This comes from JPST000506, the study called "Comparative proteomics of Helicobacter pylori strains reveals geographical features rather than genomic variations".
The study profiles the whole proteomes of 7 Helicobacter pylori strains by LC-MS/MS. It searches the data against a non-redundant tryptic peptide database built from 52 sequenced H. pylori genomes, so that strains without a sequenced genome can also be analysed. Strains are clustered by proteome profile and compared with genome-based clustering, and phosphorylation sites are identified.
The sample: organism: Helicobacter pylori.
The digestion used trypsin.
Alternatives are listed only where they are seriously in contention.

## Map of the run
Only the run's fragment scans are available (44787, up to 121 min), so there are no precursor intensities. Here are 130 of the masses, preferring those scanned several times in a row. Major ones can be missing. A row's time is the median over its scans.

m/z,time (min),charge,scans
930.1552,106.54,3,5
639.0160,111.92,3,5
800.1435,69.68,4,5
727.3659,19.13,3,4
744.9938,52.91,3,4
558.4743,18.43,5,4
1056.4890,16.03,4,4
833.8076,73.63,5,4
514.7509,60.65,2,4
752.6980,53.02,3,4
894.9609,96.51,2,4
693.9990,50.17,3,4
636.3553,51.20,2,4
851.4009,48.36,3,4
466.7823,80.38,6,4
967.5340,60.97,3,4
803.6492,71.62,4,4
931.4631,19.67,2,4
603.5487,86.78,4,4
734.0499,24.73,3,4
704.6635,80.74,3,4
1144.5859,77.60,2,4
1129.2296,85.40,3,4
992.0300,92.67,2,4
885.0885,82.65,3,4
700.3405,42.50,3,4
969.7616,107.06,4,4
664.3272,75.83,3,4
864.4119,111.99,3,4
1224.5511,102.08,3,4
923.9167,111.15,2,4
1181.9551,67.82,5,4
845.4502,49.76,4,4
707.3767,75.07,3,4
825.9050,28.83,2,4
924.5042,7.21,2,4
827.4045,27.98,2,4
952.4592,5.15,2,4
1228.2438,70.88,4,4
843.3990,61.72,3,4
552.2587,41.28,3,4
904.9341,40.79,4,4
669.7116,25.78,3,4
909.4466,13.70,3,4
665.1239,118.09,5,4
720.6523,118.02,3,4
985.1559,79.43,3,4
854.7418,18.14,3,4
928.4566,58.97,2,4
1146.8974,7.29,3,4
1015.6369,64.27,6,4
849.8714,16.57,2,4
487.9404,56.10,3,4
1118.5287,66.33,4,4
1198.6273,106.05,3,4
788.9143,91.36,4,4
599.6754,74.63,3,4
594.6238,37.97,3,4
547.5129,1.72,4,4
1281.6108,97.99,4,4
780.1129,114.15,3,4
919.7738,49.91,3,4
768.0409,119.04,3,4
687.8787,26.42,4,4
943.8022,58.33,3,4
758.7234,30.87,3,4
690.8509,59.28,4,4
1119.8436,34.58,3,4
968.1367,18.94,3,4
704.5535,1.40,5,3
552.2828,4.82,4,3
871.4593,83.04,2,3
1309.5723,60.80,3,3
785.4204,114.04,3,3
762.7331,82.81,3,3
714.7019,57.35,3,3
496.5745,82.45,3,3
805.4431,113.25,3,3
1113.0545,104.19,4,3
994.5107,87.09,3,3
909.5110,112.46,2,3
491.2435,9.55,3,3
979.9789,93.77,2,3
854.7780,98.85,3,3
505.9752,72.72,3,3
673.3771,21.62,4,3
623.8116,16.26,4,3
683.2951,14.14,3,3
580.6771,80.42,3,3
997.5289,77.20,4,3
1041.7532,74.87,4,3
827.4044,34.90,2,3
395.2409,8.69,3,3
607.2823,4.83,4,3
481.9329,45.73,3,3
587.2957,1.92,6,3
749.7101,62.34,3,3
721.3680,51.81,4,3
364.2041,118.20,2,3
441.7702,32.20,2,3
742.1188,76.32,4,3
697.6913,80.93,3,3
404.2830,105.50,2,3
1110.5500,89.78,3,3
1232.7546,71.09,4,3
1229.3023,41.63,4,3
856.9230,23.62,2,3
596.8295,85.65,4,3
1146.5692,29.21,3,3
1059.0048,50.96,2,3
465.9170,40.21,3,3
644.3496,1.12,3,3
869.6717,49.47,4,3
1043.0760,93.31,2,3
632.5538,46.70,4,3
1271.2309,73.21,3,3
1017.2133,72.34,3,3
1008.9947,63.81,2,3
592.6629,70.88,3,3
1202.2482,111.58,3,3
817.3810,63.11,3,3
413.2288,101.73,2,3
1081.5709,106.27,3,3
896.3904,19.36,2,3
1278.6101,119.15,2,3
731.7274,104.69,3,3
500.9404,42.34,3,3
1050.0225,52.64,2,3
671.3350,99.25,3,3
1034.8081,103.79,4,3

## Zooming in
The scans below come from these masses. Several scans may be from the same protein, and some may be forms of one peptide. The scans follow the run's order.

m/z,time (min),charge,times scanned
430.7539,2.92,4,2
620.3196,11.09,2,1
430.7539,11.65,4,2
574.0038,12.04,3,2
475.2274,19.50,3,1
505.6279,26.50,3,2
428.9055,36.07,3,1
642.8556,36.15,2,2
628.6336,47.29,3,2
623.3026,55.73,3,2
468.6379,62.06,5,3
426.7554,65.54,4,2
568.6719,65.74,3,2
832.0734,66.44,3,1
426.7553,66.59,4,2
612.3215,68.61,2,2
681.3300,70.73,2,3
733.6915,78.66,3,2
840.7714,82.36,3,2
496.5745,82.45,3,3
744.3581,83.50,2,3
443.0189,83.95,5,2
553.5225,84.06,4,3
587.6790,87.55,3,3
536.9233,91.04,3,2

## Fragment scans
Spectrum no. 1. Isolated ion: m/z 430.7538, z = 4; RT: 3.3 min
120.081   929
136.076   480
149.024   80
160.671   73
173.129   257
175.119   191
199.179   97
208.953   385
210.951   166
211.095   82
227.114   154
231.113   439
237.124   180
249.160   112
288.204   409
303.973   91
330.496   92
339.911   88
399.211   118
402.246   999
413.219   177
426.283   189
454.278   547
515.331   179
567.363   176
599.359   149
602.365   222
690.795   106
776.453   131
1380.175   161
Suggested sequence: SRPLLTYILNM(ox)VRK
Match confidence: tentative
Protein: M3 family oligoendopeptidase (F7218_01730, A0A7K1NZH6), if the peptide is right
Peak assignments:
y(6) 776.453
b(4) 454.278
b(5) 567.363
y(5)-CH4SO 599.359
b(2)-NH3 227.114
a(4) 426.283
imm. Y 136.076

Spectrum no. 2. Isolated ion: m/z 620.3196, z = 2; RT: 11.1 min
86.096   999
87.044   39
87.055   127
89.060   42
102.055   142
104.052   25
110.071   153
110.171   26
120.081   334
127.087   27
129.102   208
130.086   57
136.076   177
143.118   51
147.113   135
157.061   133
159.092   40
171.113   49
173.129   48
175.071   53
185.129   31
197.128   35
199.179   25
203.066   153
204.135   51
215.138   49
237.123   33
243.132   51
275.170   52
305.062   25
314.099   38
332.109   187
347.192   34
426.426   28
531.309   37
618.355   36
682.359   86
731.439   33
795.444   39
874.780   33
Suggested sequence: SDELLFM(ox)LAGK
Match confidence: firm
Protein: M3 family oligoendopeptidase (F7218_01730, A0A7K1NZH6)
Peak assignments:
y(1) 147.113
y(2) 204.135
y(3) 275.170
y(6) 682.359
y(7) 795.444
b(2) 203.066
b(3) 332.109
y(1)-H2O 129.102
y(1)-NH3 130.086
y(7)-CH4SO 731.439
b(3)-H2O 314.099
a(2) 175.071
int LA 185.129
int EL-CO 215.138
int EL 243.132
imm. L/I 86.096
imm. E 102.055
imm. M 104.052
imm. F 120.081

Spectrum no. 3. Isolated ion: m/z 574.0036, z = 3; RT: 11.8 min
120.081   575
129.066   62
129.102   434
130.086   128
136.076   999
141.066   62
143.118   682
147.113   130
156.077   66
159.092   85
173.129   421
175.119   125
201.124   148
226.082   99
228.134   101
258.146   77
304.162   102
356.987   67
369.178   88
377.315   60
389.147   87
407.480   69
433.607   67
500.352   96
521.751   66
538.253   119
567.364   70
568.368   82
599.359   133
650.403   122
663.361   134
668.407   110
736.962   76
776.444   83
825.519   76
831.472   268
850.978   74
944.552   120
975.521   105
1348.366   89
Suggested sequence: SRPLLTYILNM(ox)VRK
Match confidence: good
Protein: M3 family oligoendopeptidase (F7218_01730, A0A7K1NZH6)
Peak assignments:
y(1) 147.113
y(5) 663.361
y(6) 776.444
b(5) 567.364
b(6) 668.407
b(7) 831.472
b(8) 944.552
y(1)-H2O 129.102
y(1)-NH3 130.086
y(5)-CH4SO 599.359
b(6)-H2O 650.403
imm. Y 136.076

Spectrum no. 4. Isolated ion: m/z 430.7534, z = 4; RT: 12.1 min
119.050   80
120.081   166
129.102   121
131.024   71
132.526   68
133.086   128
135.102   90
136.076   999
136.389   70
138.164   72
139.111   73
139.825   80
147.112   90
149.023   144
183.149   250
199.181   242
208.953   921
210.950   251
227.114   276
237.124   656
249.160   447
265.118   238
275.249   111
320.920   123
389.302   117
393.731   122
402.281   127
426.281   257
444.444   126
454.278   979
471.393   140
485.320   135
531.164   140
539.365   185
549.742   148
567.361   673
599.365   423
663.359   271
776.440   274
The same neutral mass as scan 3, in a different charge state and at about the same time. The peaks in common include that scan's b(5), y(1), y(5) and y(6).
Suggested sequence: SRPLLTYILNM(ox)VRK
Match confidence: good
Protein: M3 family oligoendopeptidase (F7218_01730, A0A7K1NZH6)
Peak assignments:
y(1) 147.112
y(3) 402.281
y(5) 663.359
y(6) 776.440
b(4) 454.278
b(5) 567.361
y(1)-H2O 129.102
y(4)-CH4SO 485.320
y(5)-CH4SO 599.365
b(2)-NH3 227.114
a(4) 426.281
a(5) 539.365
imm. Y 136.076

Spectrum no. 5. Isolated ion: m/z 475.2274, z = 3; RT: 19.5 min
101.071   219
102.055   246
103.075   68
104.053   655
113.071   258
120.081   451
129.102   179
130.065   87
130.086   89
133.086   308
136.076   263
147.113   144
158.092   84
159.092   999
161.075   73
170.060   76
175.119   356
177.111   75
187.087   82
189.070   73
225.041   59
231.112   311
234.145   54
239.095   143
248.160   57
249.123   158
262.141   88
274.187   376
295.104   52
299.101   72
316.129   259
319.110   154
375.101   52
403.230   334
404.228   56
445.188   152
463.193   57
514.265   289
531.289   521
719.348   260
Suggested sequence: EFWEIGMQEVR
Match confidence: firm
Protein: M3 family oligoendopeptidase (F7218_01730, A0A7K1NZH6)
Peak assignments:
y(1) 175.119
y(2) 274.187
y(3) 403.230
y(4) 531.289
y(6) 719.348
b(3) 463.193
y(1)-NH3 158.092
y(4)-NH3 514.265
b(3)-H2O 445.188
a(1) 102.055
a(2) 249.123
int GM-CO 161.075
int GM 189.070
int WE 316.129
imm. Q 101.071
imm. M 104.053
imm. F 120.081
imm. W 159.092

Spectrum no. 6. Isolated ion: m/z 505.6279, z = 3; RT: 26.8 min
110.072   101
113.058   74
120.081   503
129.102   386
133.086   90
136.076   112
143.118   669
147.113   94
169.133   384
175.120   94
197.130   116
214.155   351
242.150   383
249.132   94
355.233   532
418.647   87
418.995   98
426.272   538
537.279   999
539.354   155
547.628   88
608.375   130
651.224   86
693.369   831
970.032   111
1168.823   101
Suggested sequence: (cam)-IALALSPVGVGAFSR
Match confidence: fair
Protein: M3 family oligoendopeptidase (F7218_01730, A0A7K1NZH6), if the peptide is right
Peak assignments:
y(1) 175.120
y(5) 537.279
y(7) 693.369
b(2) 242.150
b(3) 355.233
b(4) 426.272
b(5) 539.354
b(6)-H2O 608.375
a(1) 143.118
a(2) 214.155
int PV-CO 169.133
int PV 197.130
imm. F 120.081

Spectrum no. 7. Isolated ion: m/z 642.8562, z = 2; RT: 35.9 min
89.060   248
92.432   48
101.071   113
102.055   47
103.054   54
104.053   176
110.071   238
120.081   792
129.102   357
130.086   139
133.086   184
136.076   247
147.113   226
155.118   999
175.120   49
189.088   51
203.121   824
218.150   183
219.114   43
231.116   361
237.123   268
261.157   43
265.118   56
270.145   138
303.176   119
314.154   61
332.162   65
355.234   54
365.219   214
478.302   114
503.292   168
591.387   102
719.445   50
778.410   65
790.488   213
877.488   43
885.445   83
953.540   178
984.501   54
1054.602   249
Suggested sequence: VMTYAQLLFAK
Match confidence: firm
Protein: M3 family oligoendopeptidase (F7218_01730, A0A7K1NZH6)
Peak assignments:
y(1) 147.113
y(2) 218.150
y(3) 365.219
y(4) 478.302
y(5) 591.387
y(6) 719.445
y(7) 790.488
y(8) 953.540
y(9) 1054.602
b(2) 231.116
b(3) 332.162
y(1)-H2O 129.102
y(1)-NH3 130.086
b(3)-H2O 314.154
a(2) 203.121
int FA 219.114
int TY-CO 237.123
int TY 265.118
int QLL 355.234
imm. Q 101.071
imm. M 104.053
imm. F 120.081
imm. Y 136.076

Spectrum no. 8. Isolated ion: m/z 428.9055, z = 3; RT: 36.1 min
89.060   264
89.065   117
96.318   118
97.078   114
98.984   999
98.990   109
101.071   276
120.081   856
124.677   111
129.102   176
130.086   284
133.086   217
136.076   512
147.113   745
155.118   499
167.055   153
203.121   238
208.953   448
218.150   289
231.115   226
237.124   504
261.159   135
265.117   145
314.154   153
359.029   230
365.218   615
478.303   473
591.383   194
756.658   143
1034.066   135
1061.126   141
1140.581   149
The same neutral mass as scan 7, in a different charge state and at about the same time. The peaks in common include scan 7's b(2), y(1), y(2), y(3), y(4) and y(5).
Suggested sequence: VMTYAQLLFAK
Match confidence: firm
Protein: M3 family oligoendopeptidase (F7218_01730, A0A7K1NZH6)
Peak assignments:
y(1) 147.113
y(2) 218.150
y(3) 365.218
y(4) 478.303
y(5) 591.383
b(2) 231.115
y(1)-H2O 129.102
y(1)-NH3 130.086
b(3)-H2O 314.154
a(2) 203.121
int TY-CO 237.124
int LF 261.159
int TY 265.117
imm. Q 101.071
imm. F 120.081
imm. Y 136.076

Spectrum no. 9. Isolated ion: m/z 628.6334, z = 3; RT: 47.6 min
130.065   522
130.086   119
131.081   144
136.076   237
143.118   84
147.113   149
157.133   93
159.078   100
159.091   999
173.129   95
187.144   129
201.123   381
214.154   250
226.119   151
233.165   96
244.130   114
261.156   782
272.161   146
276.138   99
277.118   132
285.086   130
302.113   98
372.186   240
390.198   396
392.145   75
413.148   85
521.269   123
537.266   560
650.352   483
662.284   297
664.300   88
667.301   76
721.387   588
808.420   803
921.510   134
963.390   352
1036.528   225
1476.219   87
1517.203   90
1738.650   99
Suggested sequence: M(ox)KEQEWDLSALFENK
Match confidence: firm
Protein: M3 family oligoendopeptidase (F7218_01730, A0A7K1NZH6)
Peak assignments:
y(1) 147.113
y(2) 261.156
y(2)^2 131.081
y(3) 390.198
y(4) 537.266
y(5) 650.352
y(6) 721.387
y(7) 808.420
y(8) 921.510
y(9) 1036.528
b(2) 276.138
b(5) 662.284
b(7) 963.390
y(1)-NH3 130.086
y(2)-NH3 244.130
y(3)-H2O 372.186
int SA 159.078
int LS-CO 173.129
int LS 201.123
int LSA 272.161
int FE 277.118
int WD 302.113
imm. W 159.091

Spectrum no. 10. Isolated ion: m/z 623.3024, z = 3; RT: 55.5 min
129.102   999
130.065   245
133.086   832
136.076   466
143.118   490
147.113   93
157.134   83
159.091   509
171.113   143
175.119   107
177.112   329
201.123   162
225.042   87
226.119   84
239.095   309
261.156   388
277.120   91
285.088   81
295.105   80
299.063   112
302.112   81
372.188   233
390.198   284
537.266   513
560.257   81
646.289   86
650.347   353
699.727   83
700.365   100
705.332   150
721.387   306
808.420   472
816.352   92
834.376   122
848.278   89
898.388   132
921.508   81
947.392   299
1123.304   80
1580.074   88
Against scan 9, the neutral mass is about 15.99 Da lighter. Recurring here: that scan's y(1), y(2), y(3), y(4), y(5), y(6), y(7) and y(8). Moved by the same mass: that scan's b(5) to 646.289, b(7) to 947.392.
Suggested sequence: MKEQEWDLSALFENK
Match confidence: firm
Protein: M3 family oligoendopeptidase (F7218_01730, A0A7K1NZH6)
Peak assignments:
y(1) 147.113
y(2) 261.156
y(3) 390.198
y(4) 537.266
y(5) 650.347
y(6) 721.387
y(7) 808.420
y(8) 921.508
b(5) 646.289
b(7) 947.392
y(1)-H2O 129.102
y(3)-H2O 372.188
imm. W 159.091

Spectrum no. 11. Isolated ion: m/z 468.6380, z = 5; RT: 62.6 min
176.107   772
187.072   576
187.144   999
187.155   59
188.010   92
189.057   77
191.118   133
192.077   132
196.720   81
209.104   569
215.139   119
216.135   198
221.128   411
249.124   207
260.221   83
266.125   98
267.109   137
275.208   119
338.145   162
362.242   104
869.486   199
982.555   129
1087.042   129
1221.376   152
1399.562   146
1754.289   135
Suggested sequence: DAFTIAHEFGHMIHQELSKK
Match confidence: good
Protein: M3 family oligoendopeptidase (F7218_01730, A0A7K1NZH6)
Peak assignments:
y(2) 275.208
y(3) 362.242
y(7) 869.486
b(2) 187.072

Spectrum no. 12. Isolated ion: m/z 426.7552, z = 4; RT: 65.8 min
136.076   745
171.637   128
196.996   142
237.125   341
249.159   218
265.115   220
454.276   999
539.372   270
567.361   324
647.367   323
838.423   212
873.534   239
Against scan 4, the neutral mass is about 15.99 Da lighter. Recurring here: that scan's b(4) and b(5). Shifted by that mass: scan 4's y(5) to 647.367.
Suggested sequence: SRPLLTYILNMVRK
Match confidence: good
Protein: M3 family oligoendopeptidase (F7218_01730, A0A7K1NZH6)
Peak assignments:
y(5) 647.367
y(7) 873.534
b(4) 454.276
b(5) 567.361
imm. Y 136.076

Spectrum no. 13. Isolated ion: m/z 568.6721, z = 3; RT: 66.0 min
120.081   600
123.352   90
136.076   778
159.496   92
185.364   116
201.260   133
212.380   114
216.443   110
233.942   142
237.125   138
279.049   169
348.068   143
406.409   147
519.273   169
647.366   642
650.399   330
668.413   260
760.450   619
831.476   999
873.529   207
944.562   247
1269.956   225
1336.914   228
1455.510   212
Compared with scan 3, the neutral mass is about 15.99 Da lighter. Recurring here: that scan's b(6), b(7) and b(8). Shifted by that mass: scan 3's y(5) to 647.366, y(6) to 760.450.
Suggested sequence: SRPLLTYILNMVRK
Match confidence: good
Protein: M3 family oligoendopeptidase (F7218_01730, A0A7K1NZH6)
Peak assignments:
y(5) 647.366
y(6) 760.450
y(7) 873.529
b(6) 668.413
b(7) 831.476
b(8) 944.562
b(6)-H2O 650.399
imm. Y 136.076

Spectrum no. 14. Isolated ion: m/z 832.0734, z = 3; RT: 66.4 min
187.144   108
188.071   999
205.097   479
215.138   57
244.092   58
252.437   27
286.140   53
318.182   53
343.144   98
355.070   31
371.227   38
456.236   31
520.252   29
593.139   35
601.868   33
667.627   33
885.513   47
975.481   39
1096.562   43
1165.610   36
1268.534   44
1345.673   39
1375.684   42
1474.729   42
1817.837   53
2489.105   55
Suggested sequence: GVITNEEAYRQNVGGEVLC(cam)SIW
Match confidence: tentative
Protein: Small ribosomal subunit protein uS8 (rpsH, P66621), if the peptide is right
Peak assignments:
y(1) 205.097
y(2) 318.182
b(4) 371.227
b(13) 1474.729
int GGE 244.092
int GEV 286.140
int EAYR 520.252

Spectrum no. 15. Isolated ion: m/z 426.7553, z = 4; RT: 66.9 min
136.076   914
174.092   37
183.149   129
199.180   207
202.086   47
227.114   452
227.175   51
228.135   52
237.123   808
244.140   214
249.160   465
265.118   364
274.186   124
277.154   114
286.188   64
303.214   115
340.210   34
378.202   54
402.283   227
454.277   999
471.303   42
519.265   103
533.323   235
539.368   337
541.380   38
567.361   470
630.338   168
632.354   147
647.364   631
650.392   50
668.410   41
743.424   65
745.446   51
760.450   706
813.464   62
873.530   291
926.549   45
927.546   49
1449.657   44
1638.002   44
Same precursor as scan 12. Shared peaks include scan 12's b(4), b(5), y(5) and y(7).
Suggested sequence: SRPLLTYILNMVRK
Match confidence: firm
Protein: M3 family oligoendopeptidase (F7218_01730, A0A7K1NZH6)
Peak assignments:
y(2) 303.214
y(3) 402.283
y(4) 533.323
y(5) 647.364
y(6) 760.450
y(7) 873.530
b(2) 244.140
b(4) 454.277
b(5) 567.361
b(6) 668.410
y(2)-NH3 286.188
y(5)-NH3 630.338
y(6)-NH3 743.424
b(2)-NH3 227.114
b(6)-H2O 650.392
b(7)-H2O 813.464
b(8)-H2O 926.549
a(5) 539.368
int LL-CO 199.180
int LL 227.175
int LN 228.135
int TY-CO 237.123
int YI-CO 249.160
int TY 265.118
int YI 277.154
int LTY 378.202
imm. Y 136.076
b(8)-H2O iso1 927.546

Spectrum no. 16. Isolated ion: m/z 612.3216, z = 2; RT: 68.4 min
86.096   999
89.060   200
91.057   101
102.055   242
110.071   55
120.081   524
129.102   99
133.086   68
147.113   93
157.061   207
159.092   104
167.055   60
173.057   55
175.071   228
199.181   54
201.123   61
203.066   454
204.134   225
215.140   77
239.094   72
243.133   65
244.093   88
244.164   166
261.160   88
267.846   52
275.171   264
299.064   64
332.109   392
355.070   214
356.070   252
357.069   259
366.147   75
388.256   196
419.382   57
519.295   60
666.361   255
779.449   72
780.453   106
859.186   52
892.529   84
Compared with scan 2, this peptide measures about 16.00 Da lighter. The peaks in common include scan 2's b(2), b(3), y(1), y(2) and y(3). Shifted by that mass: scan 2's y(6) to 666.361, y(7) to 779.449.
Suggested sequence: SDELLFMLAGK
Match confidence: firm
Protein: M3 family oligoendopeptidase (F7218_01730, A0A7K1NZH6)
Peak assignments:
y(1) 147.113
y(2) 204.134
y(3) 275.171
y(4) 388.256
y(5) 519.295
y(6) 666.361
y(7) 779.449
y(8) 892.529
b(2) 203.066
b(3) 332.109
y(1)-H2O 129.102
a(2) 175.071
int EL-CO 215.140
int EL 243.133
int LF 261.160
imm. L/I 86.096
imm. E 102.055
imm. F 120.081

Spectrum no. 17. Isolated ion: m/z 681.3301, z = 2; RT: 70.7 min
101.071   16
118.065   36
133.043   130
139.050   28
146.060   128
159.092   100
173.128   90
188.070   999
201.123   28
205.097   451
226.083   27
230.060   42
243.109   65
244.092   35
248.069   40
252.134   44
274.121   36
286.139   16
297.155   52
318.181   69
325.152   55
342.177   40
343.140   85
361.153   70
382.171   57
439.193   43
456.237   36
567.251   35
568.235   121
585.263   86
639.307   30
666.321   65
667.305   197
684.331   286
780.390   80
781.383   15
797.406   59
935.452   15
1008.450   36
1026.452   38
Suggested sequence: QNVGGEVLC(cam)SIW
Match confidence: firm
Protein: Small ribosomal subunit protein uS8 (rpsH, P66621)
Peak assignments:
y(1) 205.097
y(2) 318.181
b(2) 243.109
b(3) 342.177
b(6) 585.263
b(7) 684.331
b(2)-NH3 226.083
b(3)-NH3 325.152
b(4)-NH3 382.171
b(5)-NH3 439.193
b(6)-H2O 567.251
b(6)-NH3 568.235
b(7)-H2O 666.321
b(7)-NH3 667.305
b(8)-NH3 780.390
a(1) 101.071
int SI-CO 173.128
int SI 201.123
int C(cam)S-H2O 230.060
int GGE 244.092
int C(cam)S 248.069
int LC(cam) 274.121
int GEV 286.139
int LC(cam)S-H2O 343.140
int LC(cam)S 361.153
imm. C(cam) 133.043
imm. W 159.092

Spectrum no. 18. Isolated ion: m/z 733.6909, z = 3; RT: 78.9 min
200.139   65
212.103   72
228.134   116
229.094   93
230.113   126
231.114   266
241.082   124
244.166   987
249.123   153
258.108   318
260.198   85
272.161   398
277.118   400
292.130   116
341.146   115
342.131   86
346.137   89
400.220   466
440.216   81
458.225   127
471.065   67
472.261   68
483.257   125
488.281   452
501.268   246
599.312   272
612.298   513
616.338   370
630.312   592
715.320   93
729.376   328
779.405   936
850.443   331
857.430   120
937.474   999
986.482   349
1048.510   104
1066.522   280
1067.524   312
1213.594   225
Suggested sequence: (cam)-TLQTEVQEFESAYQNNLK
Match confidence: fair
Protein: a variant or close relative of M3 family oligoendopeptidase (F7218_01730, A0A7K1NZH6), if the peptide is right
Peak assignments:
y(2) 260.198
y(4) 488.281
y(5) 616.338
y(6) 779.405
y(7) 850.443
y(8) 937.474
y(9) 1066.522
y(10) 1213.594
b(2) 272.161
b(3) 400.220
b(4) 501.268
b(5) 630.312
b(6) 729.376
b(7) 857.430
b(8) 986.482
y(5)-NH3 599.312
y(9)-H2O 1048.510
b(4)-H2O 483.257
b(5)-H2O 612.298
a(2) 244.166
int VQ-CO 200.139
int QT-H2O 212.103
int VQ 228.134
int NN 229.094
int QT 230.113
int EF-CO 249.123
int QE 258.108
int EF 277.118
int YQ 292.130
int QTEV 458.225
y(9) iso1 1067.524

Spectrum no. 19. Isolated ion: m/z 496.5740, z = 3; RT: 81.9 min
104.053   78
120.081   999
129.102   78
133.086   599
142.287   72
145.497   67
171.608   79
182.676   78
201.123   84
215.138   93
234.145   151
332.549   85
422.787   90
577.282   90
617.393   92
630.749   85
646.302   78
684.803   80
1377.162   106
Suggested sequence: ELVSMFGFDIDSK
Match confidence: tentative
Protein: M3 family oligoendopeptidase (F7218_01730, A0A7K1NZH6), if the peptide is right
Peak assignments:
y(2) 234.145
y(5) 577.282
y(1)-H2O 129.102
a(2) 215.138
imm. M 104.053
imm. F 120.081

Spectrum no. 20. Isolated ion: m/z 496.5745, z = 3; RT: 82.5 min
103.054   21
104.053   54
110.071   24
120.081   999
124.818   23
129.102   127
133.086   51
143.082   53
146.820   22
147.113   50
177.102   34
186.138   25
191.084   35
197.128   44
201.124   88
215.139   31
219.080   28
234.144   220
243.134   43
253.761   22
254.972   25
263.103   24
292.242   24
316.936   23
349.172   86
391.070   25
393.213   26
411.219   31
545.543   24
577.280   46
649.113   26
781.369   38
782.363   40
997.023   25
Suggested sequence: ELVSMFGFDIDSK
Match confidence: firm
Protein: M3 family oligoendopeptidase (F7218_01730, A0A7K1NZH6)
Peak assignments:
y(1) 147.113
y(2) 234.144
y(3) 349.172
y(5) 577.280
y(7) 781.369
b(2) 243.134
y(1)-H2O 129.102
b(4)-H2O 411.219
a(2) 215.139
int SM-CO 191.084
int SM 219.080
int FD 263.103
imm. M 104.053
imm. F 120.081

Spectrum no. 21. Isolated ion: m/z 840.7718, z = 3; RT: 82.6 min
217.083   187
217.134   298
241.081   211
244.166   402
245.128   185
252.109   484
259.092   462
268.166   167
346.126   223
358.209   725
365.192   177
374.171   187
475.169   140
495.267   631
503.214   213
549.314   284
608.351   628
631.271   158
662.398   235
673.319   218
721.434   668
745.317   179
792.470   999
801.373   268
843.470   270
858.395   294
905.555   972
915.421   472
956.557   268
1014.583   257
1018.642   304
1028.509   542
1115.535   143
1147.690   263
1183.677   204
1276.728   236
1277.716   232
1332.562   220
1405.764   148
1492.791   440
Suggested sequence: (cam)-IPFEEQNLSEEEILALLHNPK
Match confidence: fair
Protein: M3 family oligoendopeptidase (F7218_01730, A0A7K1NZH6), if the peptide is right
Peak assignments:
y(2) 244.166
y(3) 358.209
y(4) 495.267
y(5) 608.351
y(6) 721.434
y(7) 792.470
y(8) 905.555
y(9) 1018.642
y(10) 1147.690
y(11) 1276.728
y(12) 1405.764
y(13) 1492.791
b(2) 268.166
b(5) 673.319
b(6) 801.373
b(7) 915.421
b(8) 1028.509
b(9) 1115.535
int SE 217.083
int PF-CO 217.134
int EE-H2O 241.081
int PF 245.128
int HN 252.109
int EE 259.092
int SEE 346.126
int LHN 365.192
int PFE 374.171
int SEEE 475.169
int PFEE 503.214
int PFEEQ 631.271
int PFEEQN 745.317

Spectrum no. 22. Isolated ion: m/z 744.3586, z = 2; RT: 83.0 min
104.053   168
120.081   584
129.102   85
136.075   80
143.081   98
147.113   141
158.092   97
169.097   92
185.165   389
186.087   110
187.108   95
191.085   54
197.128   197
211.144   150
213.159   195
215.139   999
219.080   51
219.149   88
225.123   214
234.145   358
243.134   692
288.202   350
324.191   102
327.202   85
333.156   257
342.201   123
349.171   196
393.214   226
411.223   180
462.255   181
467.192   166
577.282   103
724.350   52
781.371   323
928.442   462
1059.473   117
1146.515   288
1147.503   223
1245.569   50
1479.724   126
Same neutral mass as scan 20, at another charge. The peaks in common include scan 20's b(2), y(1), y(2), y(3), y(5) and y(7).
Suggested sequence: ELVSMFGFDIDSK
Match confidence: firm
Protein: M3 family oligoendopeptidase (F7218_01730, A0A7K1NZH6)
Peak assignments:
y(1) 147.113
y(2) 234.145
y(3) 349.171
y(4) 462.255
y(5) 577.282
y(6) 724.350
y(7) 781.371
y(8) 928.442
y(9) 1059.473
y(10) 1146.515
y(11) 1245.569
b(2) 243.134
b(3) 342.201
y(1)-H2O 129.102
b(2)-H2O 225.123
b(3)-H2O 324.191
b(4)-H2O 411.223
a(2) 215.139
int VS-H2O 169.097
int LV-CO 185.165
int VS 187.108
int SM-CO 191.085
int LV 213.159
int SM 219.080
int FGFD 467.192
imm. M 104.053
imm. F 120.081

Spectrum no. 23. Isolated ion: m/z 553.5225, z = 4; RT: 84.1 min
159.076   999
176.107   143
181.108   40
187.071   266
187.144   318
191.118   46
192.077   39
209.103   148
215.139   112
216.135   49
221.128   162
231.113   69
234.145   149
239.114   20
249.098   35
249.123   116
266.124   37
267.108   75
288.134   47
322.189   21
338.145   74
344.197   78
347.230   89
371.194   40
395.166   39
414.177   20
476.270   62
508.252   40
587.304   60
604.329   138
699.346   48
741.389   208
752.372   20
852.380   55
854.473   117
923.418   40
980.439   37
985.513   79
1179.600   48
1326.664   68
Against scan 11, this peptide measures about 128.09 Da lighter. Shared peaks include that scan's b(2). Shifted by that mass: scan 11's y(3) to 234.145 (y(2) here), y(7) to 741.389 (y(6) here).
Suggested sequence: DAFTIAHEFGHMIHQELSK
Match confidence: firm
Protein: M3 family oligoendopeptidase (F7218_01730, A0A7K1NZH6)
Peak assignments:
y(2) 234.145
y(3) 347.230
y(4) 476.270
y(5) 604.329
y(6) 741.389
y(6)^2 371.194
y(7) 854.473
y(8) 985.513
y(10) 1179.600
y(11) 1326.664
y(18)^3 699.346
b(2) 187.071
y(2)-H2O 216.135
y(5)-NH3 587.304
a(2) 159.076
int AH-CO 181.108
int TI-CO 187.144
int AH 209.103
int TI 215.139
int FT-CO 221.128
int FT-H2O 231.113
int HE-CO 239.114
int HE-H2O 249.098
int FT 249.123
int HQ 266.124
int HE 267.108
int IAH 322.189
int AHE 338.145
int HQE 395.166
int HEF 414.177
int IHQE 508.252

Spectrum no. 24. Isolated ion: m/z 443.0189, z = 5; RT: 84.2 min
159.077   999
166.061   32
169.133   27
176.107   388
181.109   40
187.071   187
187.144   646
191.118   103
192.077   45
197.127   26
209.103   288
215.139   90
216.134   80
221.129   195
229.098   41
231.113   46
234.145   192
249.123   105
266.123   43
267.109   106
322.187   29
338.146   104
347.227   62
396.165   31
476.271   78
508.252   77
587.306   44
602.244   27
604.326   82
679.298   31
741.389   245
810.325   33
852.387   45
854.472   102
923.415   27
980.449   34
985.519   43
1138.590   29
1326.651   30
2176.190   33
The same neutral mass as scan 23, at another charge and at about the same time. The peaks in common include scan 23's y(2), y(3), y(4), y(5), y(6), y(7), y(8) and y(11).
Suggested sequence: DAFTIAHEFGHMIHQELSK
Match confidence: firm
Protein: M3 family oligoendopeptidase (F7218_01730, A0A7K1NZH6)
Peak assignments:
y(2) 234.145
y(3) 347.227
y(4) 476.271
y(5) 604.326
y(6) 741.389
y(7) 854.472
y(8) 985.519
y(11) 1326.651
b(2) 187.071
b(12)^2 679.298
y(2)-H2O 216.134
y(5)-NH3 587.306
b(17)-H2O^2 980.449
a(2) 159.077
int AH-CO 181.109
int TI-CO 187.144
int TI-H2O 197.127
int AH 209.103
int TI 215.139
int FT-CO 221.129
int FT-H2O 231.113
int FT 249.123
int HQ 266.123
int HE 267.109
int IAH 322.187
int AHE 338.146
int IHQE 508.252

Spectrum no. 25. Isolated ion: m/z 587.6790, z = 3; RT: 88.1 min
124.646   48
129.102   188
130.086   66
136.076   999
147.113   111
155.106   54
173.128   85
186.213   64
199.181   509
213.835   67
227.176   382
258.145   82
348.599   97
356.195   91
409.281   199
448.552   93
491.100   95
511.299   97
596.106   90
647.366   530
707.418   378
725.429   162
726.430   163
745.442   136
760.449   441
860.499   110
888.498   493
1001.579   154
Suggested sequence: (cam)-SRPLLTYILNMVRK
Match confidence: speculative
Protein: M3 family oligoendopeptidase (F7218_01730, A0A7K1NZH6), if the peptide is right
Peak assignments:
y(1) 147.113
y(5) 647.366
y(6) 760.449
b(4) 511.299
b(6) 725.429
b(7) 888.498
b(8) 1001.579
y(1)-H2O 129.102
y(1)-NH3 130.086
b(6)-H2O 707.418
a(7) 860.499
int LL-CO 199.181
int LL 227.176
imm. Y 136.076

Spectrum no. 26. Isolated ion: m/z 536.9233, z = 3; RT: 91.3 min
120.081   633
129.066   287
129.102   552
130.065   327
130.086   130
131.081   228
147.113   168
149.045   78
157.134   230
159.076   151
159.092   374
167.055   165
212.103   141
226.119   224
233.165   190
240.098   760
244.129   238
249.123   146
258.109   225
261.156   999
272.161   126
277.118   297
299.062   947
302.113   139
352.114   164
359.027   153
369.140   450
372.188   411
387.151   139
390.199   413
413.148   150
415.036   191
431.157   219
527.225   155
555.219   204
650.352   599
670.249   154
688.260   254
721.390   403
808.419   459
Against scan 10, this peptide measures about 259.14 Da lighter. Shared peaks include scan 10's y(1), y(2), y(3), y(5), y(6) and y(7). Shifted by that mass: that scan's b(5) to 387.151 (b(3) here), b(7) to 688.260 (b(5) here).
Suggested sequence: EQEWDLSALFENK
Match confidence: firm
Protein: M3 family oligoendopeptidase (F7218_01730, A0A7K1NZH6)
Peak assignments:
y(1) 147.113
y(2) 261.156
y(2)^2 131.081
y(3) 390.199
y(5) 650.352
y(6) 721.390
y(7) 808.419
b(2) 258.109
b(3) 387.151
b(5) 688.260
y(1)-H2O 129.102
y(1)-NH3 130.086
y(2)-NH3 244.129
y(3)-H2O 372.188
b(2)-H2O 240.098
b(3)-H2O 369.140
b(4)-H2O 555.219
b(5)-H2O 670.249
int SA 159.076
int FE-CO 249.123
int LSA 272.161
int FE 277.118
int WD 302.113
int EWD-H2O 413.148
int EWD 431.157
imm. F 120.081
imm. W 159.092

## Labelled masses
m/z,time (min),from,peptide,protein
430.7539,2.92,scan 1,SRPLLTYILNM(ox)VRK (uncertain),"M3 family oligoendopeptidase (A0A7K1NZH6), if the peptide is right"
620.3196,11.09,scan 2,SDELLFM(ox)LAGK,M3 family oligoendopeptidase (A0A7K1NZH6)
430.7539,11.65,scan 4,SRPLLTYILNM(ox)VRK,M3 family oligoendopeptidase (A0A7K1NZH6)
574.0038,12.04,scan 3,SRPLLTYILNM(ox)VRK,M3 family oligoendopeptidase (A0A7K1NZH6)
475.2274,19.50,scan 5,EFWEIGMQEVR,M3 family oligoendopeptidase (A0A7K1NZH6)
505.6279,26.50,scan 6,(cam)-IALALSPVGVGAFSR (uncertain),"M3 family oligoendopeptidase (A0A7K1NZH6), if the peptide is right"
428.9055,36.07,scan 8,VMTYAQLLFAK,M3 family oligoendopeptidase (A0A7K1NZH6)
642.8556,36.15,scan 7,VMTYAQLLFAK,M3 family oligoendopeptidase (A0A7K1NZH6)
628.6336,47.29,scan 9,M(ox)KEQEWDLSALFENK,M3 family oligoendopeptidase (A0A7K1NZH6)
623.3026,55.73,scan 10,MKEQEWDLSALFENK,M3 family oligoendopeptidase (A0A7K1NZH6)
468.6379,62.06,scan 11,DAFTIAHEFGHMIHQELSKK,M3 family oligoendopeptidase (A0A7K1NZH6)
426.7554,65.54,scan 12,SRPLLTYILNMVRK,M3 family oligoendopeptidase (A0A7K1NZH6)
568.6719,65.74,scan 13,SRPLLTYILNMVRK,M3 family oligoendopeptidase (A0A7K1NZH6)
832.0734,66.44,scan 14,GVITNEEAYRQNVGGEVLC(cam)SIW (uncertain),"rpsH, if the peptide is right"
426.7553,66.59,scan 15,SRPLLTYILNMVRK,M3 family oligoendopeptidase (A0A7K1NZH6)
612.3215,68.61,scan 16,SDELLFMLAGK,M3 family oligoendopeptidase (A0A7K1NZH6)
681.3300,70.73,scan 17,QNVGGEVLC(cam)SIW,rpsH
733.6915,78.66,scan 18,(cam)-TLQTEVQEFESAYQNNLK (uncertain),"a variant or close relative of M3 family oligoendopeptidase (A0A7K1NZH6), if the peptide is right"
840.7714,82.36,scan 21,(cam)-IPFEEQNLSEEEILALLHNPK (uncertain),"M3 family oligoendopeptidase (A0A7K1NZH6), if the peptide is right"
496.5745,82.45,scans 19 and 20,ELVSMFGFDIDSK,M3 family oligoendopeptidase (A0A7K1NZH6)
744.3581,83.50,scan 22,ELVSMFGFDIDSK,M3 family oligoendopeptidase (A0A7K1NZH6)
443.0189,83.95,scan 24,DAFTIAHEFGHMIHQELSK,M3 family oligoendopeptidase (A0A7K1NZH6)
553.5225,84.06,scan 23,DAFTIAHEFGHMIHQELSK,M3 family oligoendopeptidase (A0A7K1NZH6)
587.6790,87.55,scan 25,(cam)-SRPLLTYILNMVRK (only a guess),"M3 family oligoendopeptidase (A0A7K1NZH6), if the peptide is right"
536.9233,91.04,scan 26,EQEWDLSALFENK,M3 family oligoendopeptidase (A0A7K1NZH6)

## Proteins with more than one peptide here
- Scans 2, 3, 4, 5, 7, 8, 9, 10, 11, 12, 13, 15, 16, 20, 22, 23, 24 and 26: 9 peptides of M3 family oligoendopeptidase (F7218_01730, A0A7K1NZH6). These scans cover residues 1-15, 65-75, 207-220, 362-381, 415-425 and 540-563 of its 578 residues. Scans 1, 6, 18, 19, 21 and 25 may belong here too.